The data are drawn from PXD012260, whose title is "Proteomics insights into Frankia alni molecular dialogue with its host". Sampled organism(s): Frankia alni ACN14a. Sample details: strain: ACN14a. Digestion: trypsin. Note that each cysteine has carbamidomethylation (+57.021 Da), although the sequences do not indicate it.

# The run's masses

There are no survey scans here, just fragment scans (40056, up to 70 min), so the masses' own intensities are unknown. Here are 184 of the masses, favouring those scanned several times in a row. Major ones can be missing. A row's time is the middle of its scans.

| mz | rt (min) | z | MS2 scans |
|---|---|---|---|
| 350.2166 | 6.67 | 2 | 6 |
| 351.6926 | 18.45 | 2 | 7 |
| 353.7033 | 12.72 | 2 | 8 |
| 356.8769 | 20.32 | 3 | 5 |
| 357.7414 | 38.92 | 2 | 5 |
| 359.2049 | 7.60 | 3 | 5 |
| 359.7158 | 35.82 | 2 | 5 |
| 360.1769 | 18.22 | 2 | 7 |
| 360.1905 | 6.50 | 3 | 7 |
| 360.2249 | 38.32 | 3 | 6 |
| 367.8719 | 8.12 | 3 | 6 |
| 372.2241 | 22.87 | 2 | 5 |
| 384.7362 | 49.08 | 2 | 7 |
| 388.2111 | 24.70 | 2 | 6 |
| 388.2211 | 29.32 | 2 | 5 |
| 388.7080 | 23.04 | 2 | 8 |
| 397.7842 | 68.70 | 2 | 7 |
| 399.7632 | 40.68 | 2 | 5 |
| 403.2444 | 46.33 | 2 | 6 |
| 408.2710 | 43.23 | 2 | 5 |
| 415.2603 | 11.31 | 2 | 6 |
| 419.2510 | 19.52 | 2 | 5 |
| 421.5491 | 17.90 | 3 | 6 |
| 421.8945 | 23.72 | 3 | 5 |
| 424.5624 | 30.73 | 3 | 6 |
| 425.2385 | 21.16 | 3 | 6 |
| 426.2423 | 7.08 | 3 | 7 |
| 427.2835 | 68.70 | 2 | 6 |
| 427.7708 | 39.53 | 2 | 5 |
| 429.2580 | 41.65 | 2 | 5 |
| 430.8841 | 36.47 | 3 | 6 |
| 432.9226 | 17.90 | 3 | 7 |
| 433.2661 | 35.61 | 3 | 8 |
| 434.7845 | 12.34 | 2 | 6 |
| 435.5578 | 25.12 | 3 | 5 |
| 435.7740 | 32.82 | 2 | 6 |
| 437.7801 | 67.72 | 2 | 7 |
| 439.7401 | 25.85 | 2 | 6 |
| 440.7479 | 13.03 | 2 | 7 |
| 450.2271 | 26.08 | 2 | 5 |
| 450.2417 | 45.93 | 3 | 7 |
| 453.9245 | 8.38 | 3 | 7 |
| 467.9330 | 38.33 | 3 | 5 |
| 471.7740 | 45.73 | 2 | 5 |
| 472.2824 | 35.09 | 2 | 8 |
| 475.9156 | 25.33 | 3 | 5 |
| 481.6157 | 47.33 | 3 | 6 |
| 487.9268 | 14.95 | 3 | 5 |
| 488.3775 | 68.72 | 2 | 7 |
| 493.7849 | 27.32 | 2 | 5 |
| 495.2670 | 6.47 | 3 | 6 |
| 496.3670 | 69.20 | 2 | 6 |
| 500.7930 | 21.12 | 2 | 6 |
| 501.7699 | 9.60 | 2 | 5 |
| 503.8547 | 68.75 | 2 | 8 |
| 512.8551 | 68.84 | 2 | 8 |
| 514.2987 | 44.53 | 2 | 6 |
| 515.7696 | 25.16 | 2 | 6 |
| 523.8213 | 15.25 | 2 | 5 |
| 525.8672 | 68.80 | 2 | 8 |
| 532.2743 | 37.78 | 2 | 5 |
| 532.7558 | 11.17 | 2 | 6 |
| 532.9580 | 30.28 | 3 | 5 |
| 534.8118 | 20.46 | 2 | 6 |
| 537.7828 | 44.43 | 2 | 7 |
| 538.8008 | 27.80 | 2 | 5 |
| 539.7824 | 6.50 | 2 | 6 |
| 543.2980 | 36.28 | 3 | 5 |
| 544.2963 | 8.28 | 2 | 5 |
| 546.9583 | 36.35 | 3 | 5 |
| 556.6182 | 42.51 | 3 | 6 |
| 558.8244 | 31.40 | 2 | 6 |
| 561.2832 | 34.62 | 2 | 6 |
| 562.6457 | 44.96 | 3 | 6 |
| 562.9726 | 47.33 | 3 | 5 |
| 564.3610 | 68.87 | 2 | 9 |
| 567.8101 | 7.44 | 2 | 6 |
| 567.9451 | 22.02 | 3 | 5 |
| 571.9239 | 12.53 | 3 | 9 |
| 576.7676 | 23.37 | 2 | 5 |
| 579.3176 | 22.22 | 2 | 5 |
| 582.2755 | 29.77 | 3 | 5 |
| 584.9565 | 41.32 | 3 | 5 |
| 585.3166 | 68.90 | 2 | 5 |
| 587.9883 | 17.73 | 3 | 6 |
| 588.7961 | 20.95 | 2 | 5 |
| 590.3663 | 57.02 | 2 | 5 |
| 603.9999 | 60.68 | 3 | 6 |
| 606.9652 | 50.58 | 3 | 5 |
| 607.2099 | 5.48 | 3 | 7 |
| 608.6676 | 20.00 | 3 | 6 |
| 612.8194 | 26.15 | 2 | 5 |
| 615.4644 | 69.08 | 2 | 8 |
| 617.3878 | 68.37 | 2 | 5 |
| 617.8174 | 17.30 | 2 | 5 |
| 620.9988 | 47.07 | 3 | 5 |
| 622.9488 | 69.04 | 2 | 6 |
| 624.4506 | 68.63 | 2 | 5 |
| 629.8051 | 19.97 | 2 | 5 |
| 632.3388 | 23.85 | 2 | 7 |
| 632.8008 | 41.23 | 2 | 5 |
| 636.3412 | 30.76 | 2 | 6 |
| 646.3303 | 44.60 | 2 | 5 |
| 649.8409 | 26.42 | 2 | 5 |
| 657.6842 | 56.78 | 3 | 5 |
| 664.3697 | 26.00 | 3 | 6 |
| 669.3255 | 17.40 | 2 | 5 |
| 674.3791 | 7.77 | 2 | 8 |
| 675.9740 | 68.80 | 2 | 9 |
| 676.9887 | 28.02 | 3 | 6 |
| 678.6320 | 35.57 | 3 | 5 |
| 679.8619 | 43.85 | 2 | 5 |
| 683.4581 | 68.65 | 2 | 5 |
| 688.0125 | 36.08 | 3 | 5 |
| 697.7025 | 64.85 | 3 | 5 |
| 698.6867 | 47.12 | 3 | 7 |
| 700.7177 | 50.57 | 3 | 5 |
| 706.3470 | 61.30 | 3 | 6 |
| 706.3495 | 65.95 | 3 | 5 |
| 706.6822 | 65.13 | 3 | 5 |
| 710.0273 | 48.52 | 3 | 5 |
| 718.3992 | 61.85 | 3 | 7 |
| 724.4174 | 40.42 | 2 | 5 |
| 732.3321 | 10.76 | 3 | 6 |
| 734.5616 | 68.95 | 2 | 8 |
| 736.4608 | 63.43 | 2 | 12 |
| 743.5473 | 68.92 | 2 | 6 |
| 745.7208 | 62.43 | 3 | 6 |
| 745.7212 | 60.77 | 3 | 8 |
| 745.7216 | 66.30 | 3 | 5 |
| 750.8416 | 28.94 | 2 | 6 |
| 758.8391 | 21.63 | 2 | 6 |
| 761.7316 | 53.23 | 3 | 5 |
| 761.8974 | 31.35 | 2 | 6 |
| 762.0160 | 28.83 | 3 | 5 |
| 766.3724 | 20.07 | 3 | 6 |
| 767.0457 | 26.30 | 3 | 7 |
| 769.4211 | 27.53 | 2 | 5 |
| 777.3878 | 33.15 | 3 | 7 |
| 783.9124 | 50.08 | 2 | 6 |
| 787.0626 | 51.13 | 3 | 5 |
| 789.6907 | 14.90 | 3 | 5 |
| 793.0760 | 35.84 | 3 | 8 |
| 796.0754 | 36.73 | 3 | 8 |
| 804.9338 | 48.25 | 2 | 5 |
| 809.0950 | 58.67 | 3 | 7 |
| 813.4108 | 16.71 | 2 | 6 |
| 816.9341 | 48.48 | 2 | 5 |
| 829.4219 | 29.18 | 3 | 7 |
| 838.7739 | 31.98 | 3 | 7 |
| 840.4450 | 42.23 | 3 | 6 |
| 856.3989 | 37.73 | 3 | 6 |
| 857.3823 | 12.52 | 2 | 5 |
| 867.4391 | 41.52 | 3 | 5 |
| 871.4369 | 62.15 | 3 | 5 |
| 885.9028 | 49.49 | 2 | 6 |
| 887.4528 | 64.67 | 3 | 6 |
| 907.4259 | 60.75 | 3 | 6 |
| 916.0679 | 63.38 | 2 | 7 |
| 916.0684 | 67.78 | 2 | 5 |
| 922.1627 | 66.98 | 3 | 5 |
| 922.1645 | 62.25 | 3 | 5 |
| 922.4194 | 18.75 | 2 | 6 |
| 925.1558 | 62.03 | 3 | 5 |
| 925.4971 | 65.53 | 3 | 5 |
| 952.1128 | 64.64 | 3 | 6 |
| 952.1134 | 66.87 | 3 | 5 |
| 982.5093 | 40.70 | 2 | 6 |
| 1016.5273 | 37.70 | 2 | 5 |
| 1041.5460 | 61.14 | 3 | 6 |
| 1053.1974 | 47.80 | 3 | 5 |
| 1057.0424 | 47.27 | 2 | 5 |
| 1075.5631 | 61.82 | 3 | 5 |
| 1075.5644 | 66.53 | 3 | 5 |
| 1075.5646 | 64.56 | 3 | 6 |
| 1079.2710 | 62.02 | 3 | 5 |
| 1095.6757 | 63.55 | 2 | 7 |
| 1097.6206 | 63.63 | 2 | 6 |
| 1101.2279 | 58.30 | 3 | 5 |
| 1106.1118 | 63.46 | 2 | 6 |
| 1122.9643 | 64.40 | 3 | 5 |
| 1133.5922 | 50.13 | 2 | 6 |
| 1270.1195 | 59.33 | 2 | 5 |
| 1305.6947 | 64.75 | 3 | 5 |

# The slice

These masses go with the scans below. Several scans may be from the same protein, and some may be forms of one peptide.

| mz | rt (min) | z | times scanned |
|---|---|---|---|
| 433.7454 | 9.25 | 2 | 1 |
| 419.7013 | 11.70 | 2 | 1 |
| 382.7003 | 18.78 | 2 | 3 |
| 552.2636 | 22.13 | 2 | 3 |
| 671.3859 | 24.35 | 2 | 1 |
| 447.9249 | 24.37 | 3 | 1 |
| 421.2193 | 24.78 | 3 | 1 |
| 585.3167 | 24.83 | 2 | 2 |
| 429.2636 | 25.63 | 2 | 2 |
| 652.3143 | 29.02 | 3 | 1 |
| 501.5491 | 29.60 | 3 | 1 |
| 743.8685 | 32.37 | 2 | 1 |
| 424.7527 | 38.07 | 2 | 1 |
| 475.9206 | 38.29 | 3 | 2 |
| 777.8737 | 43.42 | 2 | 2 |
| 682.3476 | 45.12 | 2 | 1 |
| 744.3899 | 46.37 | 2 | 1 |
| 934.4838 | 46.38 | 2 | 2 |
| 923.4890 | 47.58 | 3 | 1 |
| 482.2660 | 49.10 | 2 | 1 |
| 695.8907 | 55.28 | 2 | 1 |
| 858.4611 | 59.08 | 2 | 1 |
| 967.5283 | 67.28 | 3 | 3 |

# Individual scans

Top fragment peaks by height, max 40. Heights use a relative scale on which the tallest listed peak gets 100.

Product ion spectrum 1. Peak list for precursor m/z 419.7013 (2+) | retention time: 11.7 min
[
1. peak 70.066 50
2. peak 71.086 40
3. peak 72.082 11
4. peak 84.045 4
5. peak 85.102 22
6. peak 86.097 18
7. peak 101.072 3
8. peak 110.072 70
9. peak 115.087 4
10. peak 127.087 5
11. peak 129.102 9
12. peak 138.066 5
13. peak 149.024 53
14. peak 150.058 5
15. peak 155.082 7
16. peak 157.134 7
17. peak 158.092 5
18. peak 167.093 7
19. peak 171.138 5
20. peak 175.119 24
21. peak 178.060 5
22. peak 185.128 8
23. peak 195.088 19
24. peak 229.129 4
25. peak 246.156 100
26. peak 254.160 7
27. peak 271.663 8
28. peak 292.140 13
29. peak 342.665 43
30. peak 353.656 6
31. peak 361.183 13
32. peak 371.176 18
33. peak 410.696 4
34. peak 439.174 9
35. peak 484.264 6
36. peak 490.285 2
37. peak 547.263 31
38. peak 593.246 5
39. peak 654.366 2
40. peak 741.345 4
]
Best hit: PGHWDAR
Chance of being right: 99%
Explained peaks:
70.066	imm P
110.072	imm H
127.087	a2
155.082	b2
158.092	y1-NH3
167.093	GH-CO internal
175.119	y1
195.088	GH internal
229.129	y2-NH3
246.156	y2
292.140	b3
342.665	y5²⁺
361.183	y3
371.176	y6²⁺
410.696	prec-H2O²⁺
439.174	HWD internal
547.263	y4
593.246	b5
741.345	y6

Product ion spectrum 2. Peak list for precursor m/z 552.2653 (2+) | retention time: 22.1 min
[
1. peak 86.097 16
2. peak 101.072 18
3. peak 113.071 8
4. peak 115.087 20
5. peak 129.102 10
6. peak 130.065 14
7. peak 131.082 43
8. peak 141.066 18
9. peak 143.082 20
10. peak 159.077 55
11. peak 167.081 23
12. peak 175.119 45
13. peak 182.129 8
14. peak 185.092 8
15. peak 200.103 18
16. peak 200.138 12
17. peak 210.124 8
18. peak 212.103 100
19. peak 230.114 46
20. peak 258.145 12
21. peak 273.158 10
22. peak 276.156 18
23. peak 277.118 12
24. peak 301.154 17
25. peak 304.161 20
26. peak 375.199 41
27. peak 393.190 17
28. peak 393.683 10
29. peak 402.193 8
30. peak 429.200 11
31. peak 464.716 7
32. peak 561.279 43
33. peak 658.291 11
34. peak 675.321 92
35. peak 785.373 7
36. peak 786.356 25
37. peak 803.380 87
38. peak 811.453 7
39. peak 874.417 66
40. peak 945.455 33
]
Best hit: ASAAQNWAER
Chance of being right: 99%
Explained peaks:
101.072	imm Q
115.087	AA-CO internal
131.082	a2
141.066	b2-H2O
143.082	AA internal
159.077	b2
175.119	y1
200.103	AQ internal
212.103	b3-H2O
230.114	b3
273.158	a4
301.154	b4
304.161	y2
375.199	y3
393.190	y6-H2O²⁺
393.683	y6-NH3²⁺
402.193	y6²⁺
429.200	y7-NH3²⁺
464.716	y8-NH3²⁺
561.279	y4
658.291	y5-NH3
675.321	y5
785.373	y6-H2O
786.356	y6-NH3
803.380	y6
874.417	y7
945.455	y8

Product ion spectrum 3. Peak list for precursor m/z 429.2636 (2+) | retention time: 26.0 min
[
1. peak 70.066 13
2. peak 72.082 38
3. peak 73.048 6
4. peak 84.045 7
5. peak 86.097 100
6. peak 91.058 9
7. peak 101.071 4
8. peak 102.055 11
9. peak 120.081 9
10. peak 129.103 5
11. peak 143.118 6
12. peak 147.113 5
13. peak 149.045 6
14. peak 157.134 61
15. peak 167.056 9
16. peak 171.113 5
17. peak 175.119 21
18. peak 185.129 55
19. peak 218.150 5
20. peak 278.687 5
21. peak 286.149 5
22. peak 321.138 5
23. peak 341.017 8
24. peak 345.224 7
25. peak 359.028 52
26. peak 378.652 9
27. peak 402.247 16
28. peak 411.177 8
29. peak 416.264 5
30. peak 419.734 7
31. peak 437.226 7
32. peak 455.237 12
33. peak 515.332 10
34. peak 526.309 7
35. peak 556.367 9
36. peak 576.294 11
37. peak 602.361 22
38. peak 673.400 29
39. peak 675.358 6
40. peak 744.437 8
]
Best hit: LAASIVQR
Chance of being right: 99%
Explained peaks:
72.082	imm V
84.045	imm Q-NH3
86.097	imm L/I
101.071	imm Q
157.134	a2
175.119	y1
185.129	b2
286.149	y2-NH3
402.247	y3
515.332	y4
602.361	y5
673.400	y6
744.437	y7
Apparently also in the isolation window: ALVCAAVR/2 at m/z 430.24, with y3 345.224, y4 416.264, y5 576.294, y6 675.358

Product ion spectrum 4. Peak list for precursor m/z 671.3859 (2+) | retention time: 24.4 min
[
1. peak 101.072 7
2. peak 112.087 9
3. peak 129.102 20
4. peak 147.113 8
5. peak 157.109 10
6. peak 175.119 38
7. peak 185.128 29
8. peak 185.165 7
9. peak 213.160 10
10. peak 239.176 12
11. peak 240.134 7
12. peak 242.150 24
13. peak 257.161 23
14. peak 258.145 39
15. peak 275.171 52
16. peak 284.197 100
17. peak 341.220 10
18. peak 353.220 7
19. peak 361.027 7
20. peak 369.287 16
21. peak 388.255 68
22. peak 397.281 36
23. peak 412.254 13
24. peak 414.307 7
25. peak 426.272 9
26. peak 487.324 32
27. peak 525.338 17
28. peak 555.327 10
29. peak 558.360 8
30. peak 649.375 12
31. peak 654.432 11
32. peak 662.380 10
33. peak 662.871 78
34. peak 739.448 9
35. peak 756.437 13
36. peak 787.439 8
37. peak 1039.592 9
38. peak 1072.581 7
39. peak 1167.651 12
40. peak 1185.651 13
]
Best hit: RLVGEALTQAQR
Chance of being right: 99%
Explained peaks:
101.072	imm Q
112.087	imm R-NH3
157.109	y1-H2O
175.119	y1
555.327	b5
662.380	prec-H2O²⁺
662.871	prec-NH3²⁺
739.448	b7
787.439	y7
1039.592	b10
1072.581	y10
1167.651	b11
1185.651	y11

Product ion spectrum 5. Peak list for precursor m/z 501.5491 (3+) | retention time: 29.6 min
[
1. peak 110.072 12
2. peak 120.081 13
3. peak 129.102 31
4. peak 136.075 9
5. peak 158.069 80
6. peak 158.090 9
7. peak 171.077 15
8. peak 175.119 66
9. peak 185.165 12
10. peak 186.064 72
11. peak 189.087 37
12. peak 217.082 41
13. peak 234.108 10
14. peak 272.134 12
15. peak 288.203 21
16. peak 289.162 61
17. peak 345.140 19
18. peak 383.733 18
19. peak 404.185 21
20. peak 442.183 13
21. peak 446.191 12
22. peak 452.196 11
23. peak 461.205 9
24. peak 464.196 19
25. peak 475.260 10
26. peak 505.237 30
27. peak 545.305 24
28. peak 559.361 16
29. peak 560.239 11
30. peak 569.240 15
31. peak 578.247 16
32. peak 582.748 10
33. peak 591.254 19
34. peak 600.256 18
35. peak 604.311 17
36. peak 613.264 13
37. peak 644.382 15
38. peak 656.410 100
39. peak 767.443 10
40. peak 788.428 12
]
Best hit: not identified

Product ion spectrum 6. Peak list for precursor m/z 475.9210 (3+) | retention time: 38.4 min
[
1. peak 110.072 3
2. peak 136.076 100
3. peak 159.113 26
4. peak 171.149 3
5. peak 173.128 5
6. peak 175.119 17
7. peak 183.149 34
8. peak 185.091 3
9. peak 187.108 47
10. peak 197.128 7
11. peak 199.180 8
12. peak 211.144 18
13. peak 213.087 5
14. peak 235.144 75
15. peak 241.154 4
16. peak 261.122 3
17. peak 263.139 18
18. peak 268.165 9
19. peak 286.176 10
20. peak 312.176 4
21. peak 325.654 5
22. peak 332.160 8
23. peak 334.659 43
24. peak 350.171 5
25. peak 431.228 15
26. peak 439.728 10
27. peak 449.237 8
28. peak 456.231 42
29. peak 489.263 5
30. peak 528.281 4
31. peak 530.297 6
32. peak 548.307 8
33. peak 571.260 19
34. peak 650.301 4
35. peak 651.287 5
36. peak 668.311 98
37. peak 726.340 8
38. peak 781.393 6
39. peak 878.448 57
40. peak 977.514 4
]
Best hit: YVSVVPLPDGSHR
Chance of being right: 99%
Explained peaks:
110.072	imm H
136.076	imm Y
159.113	VS-CO internal
175.119	y1
183.149	PL-CO internal
185.091	PD-CO internal
187.108	VS internal
197.128	VP internal
211.144	PL internal
213.087	PD internal
235.144	a2
263.139	b2
268.165	VSV-H2O internal
286.176	VSV internal
312.176	y2
325.654	y6-H2O²⁺
332.160	b3-H2O
334.659	y6²⁺
350.171	b3
431.228	b4-H2O
439.728	y8²⁺
449.237	b4
456.231	y4
489.263	y9²⁺
530.297	b5-H2O
548.307	b5
571.260	y5
650.301	y6-H2O
651.287	y6-NH3
668.311	y6
781.393	y7
878.448	y8
977.514	y9

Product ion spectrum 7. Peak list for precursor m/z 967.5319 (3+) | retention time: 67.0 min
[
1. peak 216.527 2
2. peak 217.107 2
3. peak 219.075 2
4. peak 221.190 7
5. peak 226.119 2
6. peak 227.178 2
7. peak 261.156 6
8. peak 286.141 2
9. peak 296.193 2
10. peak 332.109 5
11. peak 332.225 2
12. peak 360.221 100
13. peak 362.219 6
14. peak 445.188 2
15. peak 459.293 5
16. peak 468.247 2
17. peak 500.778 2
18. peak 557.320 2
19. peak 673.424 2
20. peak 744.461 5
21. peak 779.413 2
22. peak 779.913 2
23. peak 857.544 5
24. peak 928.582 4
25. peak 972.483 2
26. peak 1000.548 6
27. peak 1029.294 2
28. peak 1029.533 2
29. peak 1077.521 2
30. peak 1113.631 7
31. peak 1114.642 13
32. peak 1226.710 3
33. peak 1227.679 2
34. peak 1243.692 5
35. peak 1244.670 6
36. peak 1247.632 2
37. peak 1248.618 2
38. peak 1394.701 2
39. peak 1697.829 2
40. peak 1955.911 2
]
Best hit: not identified
Part of the spectrum fits: VM(+15.99)QTSKPLVIISEDVEGEALATLVVNK/3 at m/z 967.19, with y2 261.156, y3 360.221, y4 459.293, y6 673.424, y7 744.461, y8 857.544, y9 928.582, b9 1000.548, b10 1113.631, y11 1114.642, b11 1226.710, y12 1243.692

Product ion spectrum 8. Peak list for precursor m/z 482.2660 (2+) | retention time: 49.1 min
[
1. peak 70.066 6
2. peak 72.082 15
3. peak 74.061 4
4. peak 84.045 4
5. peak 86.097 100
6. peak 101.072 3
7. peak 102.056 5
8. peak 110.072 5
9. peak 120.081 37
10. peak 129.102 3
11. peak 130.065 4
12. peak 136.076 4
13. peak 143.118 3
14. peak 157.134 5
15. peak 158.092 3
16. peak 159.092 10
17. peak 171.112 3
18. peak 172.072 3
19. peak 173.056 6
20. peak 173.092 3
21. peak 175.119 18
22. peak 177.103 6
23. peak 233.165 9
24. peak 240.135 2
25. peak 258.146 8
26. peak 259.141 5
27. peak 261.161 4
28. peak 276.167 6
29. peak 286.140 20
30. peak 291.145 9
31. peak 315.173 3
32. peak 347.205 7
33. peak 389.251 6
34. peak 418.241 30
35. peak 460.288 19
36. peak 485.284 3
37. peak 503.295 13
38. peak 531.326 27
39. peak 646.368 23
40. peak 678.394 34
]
Best hit: DGLFLAATR
Chance of being right: 99%
Explained peaks:
74.061	imm T
86.097	imm L/I
120.081	imm F
143.118	GL-CO internal
158.092	y1-NH3
171.112	GL internal
173.056	b2
173.092	AT internal
175.119	y1
233.165	LF-CO internal
258.146	a3
259.141	y2-NH3
261.161	LF internal
276.167	y2
286.140	b3
347.205	y3
418.241	y4
531.326	y5
678.394	y6
Apparently also in the isolation window: GGGFWALTR/2 at m/z 482.75, with b3 172.072, y3 389.251, y4 460.288, y5 646.368

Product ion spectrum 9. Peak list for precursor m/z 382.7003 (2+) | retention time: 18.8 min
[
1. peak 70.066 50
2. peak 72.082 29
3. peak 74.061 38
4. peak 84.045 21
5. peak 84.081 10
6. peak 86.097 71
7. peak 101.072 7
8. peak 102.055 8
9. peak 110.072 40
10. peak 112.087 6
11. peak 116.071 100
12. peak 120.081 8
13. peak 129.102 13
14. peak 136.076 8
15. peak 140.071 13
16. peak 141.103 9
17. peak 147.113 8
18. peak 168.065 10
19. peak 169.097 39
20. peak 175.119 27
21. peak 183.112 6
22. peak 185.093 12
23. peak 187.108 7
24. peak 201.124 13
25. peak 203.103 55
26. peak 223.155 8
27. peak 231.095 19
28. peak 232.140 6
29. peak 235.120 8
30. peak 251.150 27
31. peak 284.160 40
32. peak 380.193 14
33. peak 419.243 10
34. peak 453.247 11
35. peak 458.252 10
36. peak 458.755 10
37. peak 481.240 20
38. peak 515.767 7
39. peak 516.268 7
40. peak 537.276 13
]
Best hit: TELHPAP
Chance of being right: 98%
Explained peaks:
70.066	imm P
74.061	a1
84.045	imm E-H2O
86.097	imm L/I
102.055	imm E
110.072	imm H
116.071	y1
169.097	y2-H2O
187.108	y2
203.103	a2
223.155	LH-CO internal
231.095	b2
235.120	HP internal
251.150	LH internal
284.160	y3
380.193	ELH internal
453.247	a4
481.240	b4

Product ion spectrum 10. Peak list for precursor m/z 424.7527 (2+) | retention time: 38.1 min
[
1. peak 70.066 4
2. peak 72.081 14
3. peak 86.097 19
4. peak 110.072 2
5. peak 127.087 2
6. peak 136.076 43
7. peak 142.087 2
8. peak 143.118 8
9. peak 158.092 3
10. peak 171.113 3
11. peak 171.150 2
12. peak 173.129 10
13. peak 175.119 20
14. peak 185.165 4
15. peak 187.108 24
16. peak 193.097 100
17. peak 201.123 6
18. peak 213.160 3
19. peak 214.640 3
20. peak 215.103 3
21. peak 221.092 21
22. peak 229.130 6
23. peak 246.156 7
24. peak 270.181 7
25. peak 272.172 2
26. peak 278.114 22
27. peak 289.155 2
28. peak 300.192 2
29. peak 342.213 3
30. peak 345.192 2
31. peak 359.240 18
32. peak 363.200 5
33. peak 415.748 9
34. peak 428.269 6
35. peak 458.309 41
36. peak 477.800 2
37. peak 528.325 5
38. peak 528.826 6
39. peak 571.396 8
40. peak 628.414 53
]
Best hit: GYGLVIAR
Chance of being right: 99%
Explained peaks:
72.081	imm V
86.097	imm L/I
136.076	imm Y
143.118	GL-CO internal
158.092	y1-NH3
171.113	GL internal
175.119	y1
185.165	LV-CO internal
193.097	a2
213.160	LV internal
221.092	b2
229.130	y2-NH3
246.156	y2
270.181	GLV internal
278.114	b3
342.213	y3-NH3
359.240	y3
415.748	prec-H2O²⁺
458.309	y4
571.396	y5
628.414	y6

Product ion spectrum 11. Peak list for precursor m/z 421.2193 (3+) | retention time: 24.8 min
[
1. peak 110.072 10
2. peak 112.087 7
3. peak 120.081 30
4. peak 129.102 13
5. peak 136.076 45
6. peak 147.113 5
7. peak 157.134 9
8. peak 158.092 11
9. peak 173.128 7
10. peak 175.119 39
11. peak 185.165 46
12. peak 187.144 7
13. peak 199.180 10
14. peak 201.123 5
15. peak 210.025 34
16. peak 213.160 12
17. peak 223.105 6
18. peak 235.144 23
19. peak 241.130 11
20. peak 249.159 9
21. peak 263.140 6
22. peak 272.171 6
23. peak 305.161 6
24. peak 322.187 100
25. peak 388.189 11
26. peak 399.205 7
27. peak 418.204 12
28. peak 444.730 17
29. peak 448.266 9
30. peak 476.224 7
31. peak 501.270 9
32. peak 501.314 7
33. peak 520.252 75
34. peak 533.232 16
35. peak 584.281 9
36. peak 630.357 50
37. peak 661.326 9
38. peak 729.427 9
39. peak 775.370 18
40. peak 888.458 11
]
Best hit: unassigned
Part of the spectrum fits: VYILNKDEGGR/3 at m/z 421.89, with y1 175.119, b2 263.140, y4 418.204, y5 533.232, y6 661.326, y7 775.370, y8 888.458

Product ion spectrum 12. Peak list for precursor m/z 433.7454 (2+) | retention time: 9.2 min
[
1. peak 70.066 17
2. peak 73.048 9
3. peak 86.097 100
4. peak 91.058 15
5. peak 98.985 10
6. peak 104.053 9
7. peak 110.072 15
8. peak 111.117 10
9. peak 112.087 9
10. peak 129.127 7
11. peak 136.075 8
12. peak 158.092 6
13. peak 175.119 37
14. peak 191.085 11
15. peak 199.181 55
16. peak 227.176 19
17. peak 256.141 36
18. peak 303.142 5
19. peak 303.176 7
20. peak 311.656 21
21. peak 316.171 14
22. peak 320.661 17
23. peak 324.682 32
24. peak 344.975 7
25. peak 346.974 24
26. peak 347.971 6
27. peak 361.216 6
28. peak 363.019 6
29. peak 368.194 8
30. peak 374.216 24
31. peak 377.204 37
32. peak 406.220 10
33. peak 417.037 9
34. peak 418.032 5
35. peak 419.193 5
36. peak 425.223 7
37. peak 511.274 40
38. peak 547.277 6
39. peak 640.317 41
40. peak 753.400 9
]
Best hit: ILEHAQR
Chance of being right: 99%
Explained peaks:
86.097	imm L/I
110.072	imm H
112.087	imm R-NH3
158.092	y1-NH3
175.119	y1
199.181	a2
227.176	b2
256.141	y4²⁺
303.176	y2
311.656	y5-H2O²⁺
320.661	y5²⁺
368.194	y6-H2O²⁺
374.216	y3
377.204	y6²⁺
511.274	y4
640.317	y5
753.400	y6

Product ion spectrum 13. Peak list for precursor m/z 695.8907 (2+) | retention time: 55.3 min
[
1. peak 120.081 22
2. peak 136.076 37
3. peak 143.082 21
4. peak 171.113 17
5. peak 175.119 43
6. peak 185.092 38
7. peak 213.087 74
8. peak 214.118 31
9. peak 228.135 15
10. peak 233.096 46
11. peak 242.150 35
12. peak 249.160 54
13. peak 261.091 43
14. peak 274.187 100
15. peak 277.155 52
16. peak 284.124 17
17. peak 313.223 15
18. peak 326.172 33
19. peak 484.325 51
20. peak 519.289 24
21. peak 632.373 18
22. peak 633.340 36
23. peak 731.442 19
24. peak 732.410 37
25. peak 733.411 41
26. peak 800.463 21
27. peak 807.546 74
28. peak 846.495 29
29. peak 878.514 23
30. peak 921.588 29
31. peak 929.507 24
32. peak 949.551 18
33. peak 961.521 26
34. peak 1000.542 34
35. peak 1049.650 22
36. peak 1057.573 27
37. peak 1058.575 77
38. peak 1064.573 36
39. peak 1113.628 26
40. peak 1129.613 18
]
Best hit: AAAIDAFVLGVSTR
Chance of being right: 99%
Explained peaks:
120.081	imm F
143.082	b2
175.119	y1
214.118	b3
519.289	y5
632.373	y6
731.442	y7
878.514	y8
929.507	b10
949.551	y9
1064.573	y10

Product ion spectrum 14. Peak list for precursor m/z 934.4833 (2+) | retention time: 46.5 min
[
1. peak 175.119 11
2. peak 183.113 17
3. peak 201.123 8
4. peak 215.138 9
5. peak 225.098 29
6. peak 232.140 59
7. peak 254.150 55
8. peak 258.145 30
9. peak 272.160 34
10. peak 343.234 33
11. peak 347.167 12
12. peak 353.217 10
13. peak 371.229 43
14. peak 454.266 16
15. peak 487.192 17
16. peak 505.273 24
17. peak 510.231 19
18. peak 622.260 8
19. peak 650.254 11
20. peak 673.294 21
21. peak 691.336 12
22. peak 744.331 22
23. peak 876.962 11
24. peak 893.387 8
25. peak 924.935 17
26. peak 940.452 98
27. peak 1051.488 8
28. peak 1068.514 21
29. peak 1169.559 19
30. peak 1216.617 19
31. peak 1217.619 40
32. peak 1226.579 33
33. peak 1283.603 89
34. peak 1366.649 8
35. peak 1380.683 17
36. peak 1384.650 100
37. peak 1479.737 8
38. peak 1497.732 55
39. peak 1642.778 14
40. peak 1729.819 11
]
Best hit: ISAVLTGGTQPVAYYDGR
Chance of being right: 99%
Explained peaks:
175.119	y1
183.113	b2-H2O
201.123	b2
215.138	LT internal
232.140	y2
254.150	b3-H2O
258.145	SAV internal
272.160	b3
343.234	a4
347.167	y3
353.217	b4-H2O
371.229	b4
510.231	y4
673.294	y5
744.331	y6
940.452	y8
1051.488	y9-NH3
1068.514	y9
1169.559	y10
1226.579	y11
1283.603	y12
1366.649	y13-H2O
1384.650	y13
1497.732	y14
Apparently also in the isolation window: HSFDYPLLSDADGSVSR/2 at m/z 933.44, with b2 225.098, b4 487.192, y5 505.273, b5 650.254, y7 691.336, y12 1216.617

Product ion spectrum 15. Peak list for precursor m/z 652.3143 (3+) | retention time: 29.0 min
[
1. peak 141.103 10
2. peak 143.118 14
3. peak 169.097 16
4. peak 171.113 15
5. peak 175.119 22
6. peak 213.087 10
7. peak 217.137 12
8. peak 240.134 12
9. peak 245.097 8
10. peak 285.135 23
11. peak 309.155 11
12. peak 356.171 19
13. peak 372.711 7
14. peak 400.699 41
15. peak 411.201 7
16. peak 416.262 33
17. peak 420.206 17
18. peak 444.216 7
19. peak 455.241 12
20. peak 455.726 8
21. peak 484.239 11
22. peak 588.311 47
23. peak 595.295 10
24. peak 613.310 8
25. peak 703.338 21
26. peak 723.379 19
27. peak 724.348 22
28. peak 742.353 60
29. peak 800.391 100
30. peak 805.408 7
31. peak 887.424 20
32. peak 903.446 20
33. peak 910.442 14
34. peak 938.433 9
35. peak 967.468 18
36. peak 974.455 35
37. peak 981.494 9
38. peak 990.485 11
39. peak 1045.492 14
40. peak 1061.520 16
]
Best hit: FHAVGTEPAASSPDGDGALR
Chance of being right: 99%
Explained peaks:
141.103	PA-CO internal
143.118	AV-CO internal
169.097	PA internal
171.113	AV internal
175.119	y1
213.087	PD internal
240.134	PAA internal
285.135	b2
356.171	b3
400.699	y8²⁺
411.201	b8-H2O²⁺
416.262	y4
420.206	b8²⁺
444.216	y9²⁺
455.241	b4
455.726	b9²⁺
588.311	y6
595.295	b6-H2O
613.310	b6
703.338	y7
724.348	b7-H2O
742.353	b7
800.391	y8
887.424	y9
910.442	b9
974.455	y10
1045.492	y11

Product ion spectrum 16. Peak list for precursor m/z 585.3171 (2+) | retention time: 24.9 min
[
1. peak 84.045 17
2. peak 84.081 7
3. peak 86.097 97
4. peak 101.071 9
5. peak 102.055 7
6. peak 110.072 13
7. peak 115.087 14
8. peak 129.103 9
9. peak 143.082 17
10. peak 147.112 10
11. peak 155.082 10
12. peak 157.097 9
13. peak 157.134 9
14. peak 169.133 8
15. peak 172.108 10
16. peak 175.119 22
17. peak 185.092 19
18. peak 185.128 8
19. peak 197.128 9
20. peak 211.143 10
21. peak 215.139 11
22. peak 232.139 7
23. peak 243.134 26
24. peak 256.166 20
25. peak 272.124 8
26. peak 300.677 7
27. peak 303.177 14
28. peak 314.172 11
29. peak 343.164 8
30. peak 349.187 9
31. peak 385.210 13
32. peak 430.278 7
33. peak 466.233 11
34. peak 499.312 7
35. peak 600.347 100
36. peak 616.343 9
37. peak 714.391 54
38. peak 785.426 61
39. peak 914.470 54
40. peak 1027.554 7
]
Best hit: AAIEANPTVAGR
Chance of being right: 99%
Explained peaks:
84.045	imm E-H2O
86.097	imm L/I
102.055	imm E
115.087	a2
143.082	b2
157.134	AI-CO internal
175.119	y1
185.128	AI internal
215.139	IE-CO internal
232.139	y2
243.134	IE internal
256.166	b3
300.677	y6²⁺
303.177	y3
314.172	AIE internal
349.187	y7-NH3²⁺
385.210	b4
600.347	y6
714.391	y7
785.426	y8
914.470	y9
1027.554	y10

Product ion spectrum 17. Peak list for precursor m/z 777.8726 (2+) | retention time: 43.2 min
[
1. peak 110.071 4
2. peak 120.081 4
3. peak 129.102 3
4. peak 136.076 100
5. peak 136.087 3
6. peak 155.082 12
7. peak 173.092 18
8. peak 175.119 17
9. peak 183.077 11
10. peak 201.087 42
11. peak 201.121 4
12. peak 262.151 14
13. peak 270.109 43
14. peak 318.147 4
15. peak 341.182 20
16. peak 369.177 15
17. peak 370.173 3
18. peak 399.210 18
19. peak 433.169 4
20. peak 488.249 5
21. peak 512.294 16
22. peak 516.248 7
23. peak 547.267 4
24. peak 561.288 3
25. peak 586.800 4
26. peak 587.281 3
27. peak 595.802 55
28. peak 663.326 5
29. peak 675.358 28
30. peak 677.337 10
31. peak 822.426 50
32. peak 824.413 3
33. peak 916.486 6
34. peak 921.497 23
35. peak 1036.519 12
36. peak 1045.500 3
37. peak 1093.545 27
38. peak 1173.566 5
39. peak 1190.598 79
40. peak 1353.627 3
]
Best hit: no peptide assigned

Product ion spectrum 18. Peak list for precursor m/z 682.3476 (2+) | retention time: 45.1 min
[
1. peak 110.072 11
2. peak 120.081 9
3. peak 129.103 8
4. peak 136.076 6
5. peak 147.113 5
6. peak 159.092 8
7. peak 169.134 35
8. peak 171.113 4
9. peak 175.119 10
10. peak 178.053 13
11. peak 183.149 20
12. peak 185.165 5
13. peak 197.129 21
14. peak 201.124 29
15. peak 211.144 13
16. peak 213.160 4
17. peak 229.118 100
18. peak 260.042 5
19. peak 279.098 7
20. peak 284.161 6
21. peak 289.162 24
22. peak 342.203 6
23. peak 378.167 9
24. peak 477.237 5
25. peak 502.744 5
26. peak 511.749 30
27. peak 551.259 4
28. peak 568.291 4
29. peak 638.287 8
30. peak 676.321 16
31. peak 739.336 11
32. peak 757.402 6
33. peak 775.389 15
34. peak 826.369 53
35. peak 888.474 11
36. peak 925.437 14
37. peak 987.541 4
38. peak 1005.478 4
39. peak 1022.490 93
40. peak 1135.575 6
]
Best hit: VEIPVSTSFDGGR
Chance of being right: 99%
Explained peaks:
120.081	imm F
169.134	PV-CO internal
175.119	y1
183.149	IP-CO internal
197.129	PV internal
201.124	a2
211.144	IP internal
229.118	b2
284.161	PVS internal
289.162	y3
342.203	b3
502.744	y10-H2O²⁺
511.749	y10²⁺
551.259	y5
568.291	y11²⁺
638.287	y6
739.336	y7
826.369	y8
925.437	y9
1022.490	y10
1135.575	y11

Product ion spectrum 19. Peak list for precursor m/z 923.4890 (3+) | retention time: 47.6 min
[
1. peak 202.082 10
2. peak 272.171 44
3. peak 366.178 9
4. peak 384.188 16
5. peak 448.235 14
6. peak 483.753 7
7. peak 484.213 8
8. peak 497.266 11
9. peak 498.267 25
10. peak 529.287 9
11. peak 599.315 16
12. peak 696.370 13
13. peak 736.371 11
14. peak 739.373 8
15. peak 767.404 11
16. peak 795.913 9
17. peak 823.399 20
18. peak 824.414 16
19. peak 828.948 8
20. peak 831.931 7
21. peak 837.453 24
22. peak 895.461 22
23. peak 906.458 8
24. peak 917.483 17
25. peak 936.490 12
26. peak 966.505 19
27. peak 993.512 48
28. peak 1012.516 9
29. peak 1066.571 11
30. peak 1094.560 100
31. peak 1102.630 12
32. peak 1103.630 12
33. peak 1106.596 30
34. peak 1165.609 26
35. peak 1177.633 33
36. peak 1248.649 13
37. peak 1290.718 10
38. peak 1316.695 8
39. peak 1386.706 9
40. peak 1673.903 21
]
Best hit: DRPDLVAGAAQPGTQLALGLSHTPEPR at M+1
Chance of being right: 99%
Explained peaks:
272.171	y2
384.188	y3-NH3
448.235	b9²⁺
483.753	b10²⁺
484.213	b4
498.267	y4
599.315	y5
696.370	b6
736.371	y6
739.373	b15²⁺
767.404	b7
795.913	b16²⁺
823.399	y7
837.453	y16²⁺
895.461	b9
917.483	prec-NH3³⁺
936.490	y8
966.505	b10
993.512	y9
1066.571	a11
1094.560	b11
1106.596	y10
1177.633	y11
1290.718	y12
1673.903	y16

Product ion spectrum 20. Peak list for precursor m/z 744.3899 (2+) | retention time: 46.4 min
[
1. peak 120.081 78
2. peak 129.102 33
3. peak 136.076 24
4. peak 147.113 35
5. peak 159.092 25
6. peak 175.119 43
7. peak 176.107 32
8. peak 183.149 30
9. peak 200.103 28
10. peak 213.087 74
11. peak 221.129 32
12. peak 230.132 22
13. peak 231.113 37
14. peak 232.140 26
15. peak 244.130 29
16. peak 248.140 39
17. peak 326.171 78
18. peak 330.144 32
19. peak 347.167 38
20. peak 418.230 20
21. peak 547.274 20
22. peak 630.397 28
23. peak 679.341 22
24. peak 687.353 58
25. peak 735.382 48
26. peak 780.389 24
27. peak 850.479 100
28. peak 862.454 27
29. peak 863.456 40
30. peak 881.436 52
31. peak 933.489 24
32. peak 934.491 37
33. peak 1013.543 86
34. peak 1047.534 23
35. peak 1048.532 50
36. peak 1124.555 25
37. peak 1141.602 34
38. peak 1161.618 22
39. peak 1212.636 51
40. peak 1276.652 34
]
Best hit: QFAQYGYAAITVR
Chance of being right: 90%
Explained peaks:
120.081	imm F
136.076	imm Y
175.119	y1
200.103	AQ internal
248.140	a2
330.144	b3-NH3
630.397	y6
735.382	prec-H2O²⁺
850.479	y8
1013.543	y9
1141.602	y10
1212.636	y11
Apparently also in the isolation window: LPDLNATTIEAAEK/2 at m/z 743.39, with y1 147.113, b3 326.171, y4 418.230, y5 547.274, y8 862.454, y9 933.489, y10 1047.534

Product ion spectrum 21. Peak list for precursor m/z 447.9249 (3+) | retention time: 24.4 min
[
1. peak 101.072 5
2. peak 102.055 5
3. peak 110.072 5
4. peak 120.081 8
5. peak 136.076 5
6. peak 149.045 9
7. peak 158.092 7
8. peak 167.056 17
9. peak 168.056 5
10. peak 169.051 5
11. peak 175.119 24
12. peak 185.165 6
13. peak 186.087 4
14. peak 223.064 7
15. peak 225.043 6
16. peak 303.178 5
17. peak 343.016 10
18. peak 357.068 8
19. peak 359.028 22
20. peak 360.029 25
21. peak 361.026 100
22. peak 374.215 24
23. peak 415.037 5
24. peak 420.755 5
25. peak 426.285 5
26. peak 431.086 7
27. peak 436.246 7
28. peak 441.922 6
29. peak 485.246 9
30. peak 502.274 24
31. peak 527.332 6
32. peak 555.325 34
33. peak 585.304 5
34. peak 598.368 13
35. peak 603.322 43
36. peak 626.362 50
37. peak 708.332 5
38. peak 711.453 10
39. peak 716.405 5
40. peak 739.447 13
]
The same neutral mass as scan 4, at another charge and at about the same time. Shared peaks include that scan's b5, b7 and y1.
Best hit: RLVGEALTQAQR
Chance of being right: 99%
Explained peaks:
101.072	imm Q
102.055	imm E
158.092	y1-NH3
175.119	y1
303.178	y2
374.215	y3
420.755	b8²⁺
426.285	b4
441.922	prec-H2O³⁺
485.246	y4-NH3
502.274	y4
527.332	a5
555.325	b5
598.368	a6
603.322	y5
626.362	b6
711.453	a7
716.405	y6
739.447	b7

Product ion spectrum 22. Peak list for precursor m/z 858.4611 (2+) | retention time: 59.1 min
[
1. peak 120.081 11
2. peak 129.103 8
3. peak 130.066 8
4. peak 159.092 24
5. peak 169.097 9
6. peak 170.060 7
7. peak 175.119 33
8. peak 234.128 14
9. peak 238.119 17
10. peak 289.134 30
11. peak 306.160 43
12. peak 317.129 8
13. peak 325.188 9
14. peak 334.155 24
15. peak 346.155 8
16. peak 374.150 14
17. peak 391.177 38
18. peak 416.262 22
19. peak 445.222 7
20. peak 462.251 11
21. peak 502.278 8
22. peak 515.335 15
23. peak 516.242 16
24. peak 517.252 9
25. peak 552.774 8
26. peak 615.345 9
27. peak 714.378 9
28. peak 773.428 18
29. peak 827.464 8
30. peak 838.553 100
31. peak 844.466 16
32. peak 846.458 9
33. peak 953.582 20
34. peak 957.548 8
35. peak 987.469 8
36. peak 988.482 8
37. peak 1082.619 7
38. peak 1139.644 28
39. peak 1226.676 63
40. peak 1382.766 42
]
Best hit: WFGVSGEDPLLVLQR
Chance of being right: 99%
Explained peaks:
120.081	imm F
159.092	imm W
175.119	y1
306.160	a2
334.155	b2
391.177	b3
416.262	y3
515.335	y4
838.553	y7
953.582	y8
1082.619	y9
1139.644	y10
1226.676	y11
1382.766	y13

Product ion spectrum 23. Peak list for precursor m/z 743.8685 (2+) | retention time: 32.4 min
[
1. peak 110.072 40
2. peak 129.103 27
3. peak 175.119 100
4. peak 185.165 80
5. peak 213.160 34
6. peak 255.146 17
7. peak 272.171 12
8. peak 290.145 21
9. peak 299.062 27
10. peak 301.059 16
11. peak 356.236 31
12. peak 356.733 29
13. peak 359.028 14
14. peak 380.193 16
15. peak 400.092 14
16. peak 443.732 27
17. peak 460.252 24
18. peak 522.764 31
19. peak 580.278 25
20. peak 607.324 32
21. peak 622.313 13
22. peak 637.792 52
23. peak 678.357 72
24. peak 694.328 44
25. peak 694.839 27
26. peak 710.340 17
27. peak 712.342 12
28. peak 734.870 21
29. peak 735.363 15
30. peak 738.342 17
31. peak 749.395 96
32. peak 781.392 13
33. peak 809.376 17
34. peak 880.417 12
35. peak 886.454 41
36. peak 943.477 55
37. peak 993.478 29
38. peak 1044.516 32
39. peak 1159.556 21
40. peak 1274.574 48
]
Best hit: VLDDTGHAAFAVDR
Chance of being right: 99%
Explained peaks:
110.072	imm H
175.119	y1
185.165	a2
213.160	b2
290.145	y2
443.732	y8²⁺
460.252	y4
522.764	y10²⁺
580.278	y11²⁺
607.324	y5
637.792	y12²⁺
678.357	y6
694.328	y13²⁺
734.870	prec-H2O²⁺
735.363	prec-NH3²⁺
738.342	b7
749.395	y7
809.376	b8
880.417	b9
886.454	y8
943.477	y9
1044.516	y10
1159.556	y11
1274.574	y12

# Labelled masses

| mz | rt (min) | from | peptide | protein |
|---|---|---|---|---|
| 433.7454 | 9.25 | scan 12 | ILEHAQR | TetR-family transcriptional regulator (Q0REL3) |
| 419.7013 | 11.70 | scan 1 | PGHWDAR | Uncharacterized protein (Q0RJ68) |
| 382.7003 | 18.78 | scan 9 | TELHPAP | Uncharacterized protein (Q0RJ68) |
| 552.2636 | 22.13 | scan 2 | ASAAQNWAER | Uncharacterized protein (Q0RJ68) |
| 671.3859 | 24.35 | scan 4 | RLVGEALTQAQR | Ferritin-like domain-containing protein (Q0RCZ3) |
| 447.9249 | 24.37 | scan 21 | RLVGEALTQAQR | Ferritin-like domain-containing protein (Q0RCZ3) |
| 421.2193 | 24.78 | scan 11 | no label | - |
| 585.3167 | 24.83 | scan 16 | AAIEANPTVAGR | Ferritin-like domain-containing protein (Q0RCZ3) |
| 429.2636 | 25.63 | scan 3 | LAASIVQR | TetR-family transcriptional regulator (Q0REL3) |
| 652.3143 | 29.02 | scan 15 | FHAVGTEPAASSPDGDGALR | Uncharacterized protein (Q0RJ68) |
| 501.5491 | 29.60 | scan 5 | no label | - |
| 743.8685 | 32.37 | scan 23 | VLDDTGHAAFAVDR | Ferritin-like domain-containing protein (Q0RCZ3) |
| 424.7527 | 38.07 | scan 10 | GYGLVIAR | Uncharacterized protein (Q0RJ68) |
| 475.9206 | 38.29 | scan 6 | YVSVVPLPDGSHR | Uncharacterized protein (Q0RJ68) |
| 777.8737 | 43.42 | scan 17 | no label | - |
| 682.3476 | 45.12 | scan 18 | VEIPVSTSFDGGR | TetR-family transcriptional regulator (Q0REL3) |
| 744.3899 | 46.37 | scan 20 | QFAQYGYAAITVR | TetR-family transcriptional regulator (Q0REL3) |
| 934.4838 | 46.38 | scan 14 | ISAVLTGGTQPVAYYDGR | Uncharacterized protein (Q0RJ68) |
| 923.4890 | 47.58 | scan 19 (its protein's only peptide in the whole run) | DRPDLVAGAAQPGTQLALGLSHTPEPR at M+1 | Calcineurin-like phosphoesterase domain-containing protein (Q0RBL7) (rests on one peptide) |
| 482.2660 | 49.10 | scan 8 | DGLFLAATR | TetR-family transcriptional regulator (Q0REL3) |
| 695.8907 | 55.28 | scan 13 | AAAIDAFVLGVSTR | TetR-family transcriptional regulator (Q0REL3) |
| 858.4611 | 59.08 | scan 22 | WFGVSGEDPLLVLQR | TetR-family transcriptional regulator (Q0REL3) |
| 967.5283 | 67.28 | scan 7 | no label | - |

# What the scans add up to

- Scans 1, 2, 6, 9, 10, 14 and 15: 7 peptides of Uncharacterized protein (FRAAL3801, Q0RJ68). These scans cover residues 22-29, 164-170, 174-201, 213-245 and 261-267 of its 267 residues.
- Scans 3, 8, 12, 13, 18, 20 and 22: 7 peptides of TetR-family transcriptional regulator (FRAAL5462, Q0REL3). These scans cover residues 19-38, 59-80, 87-109 and 151-164 of its 192 residues.
- Scans 4, 16, 21 and 23: 3 peptides of Ferritin-like domain-containing protein (FRAAL6057, Q0RCZ3). These scans cover residues 142-155, 158-169 and 176-187 of its 230 residues.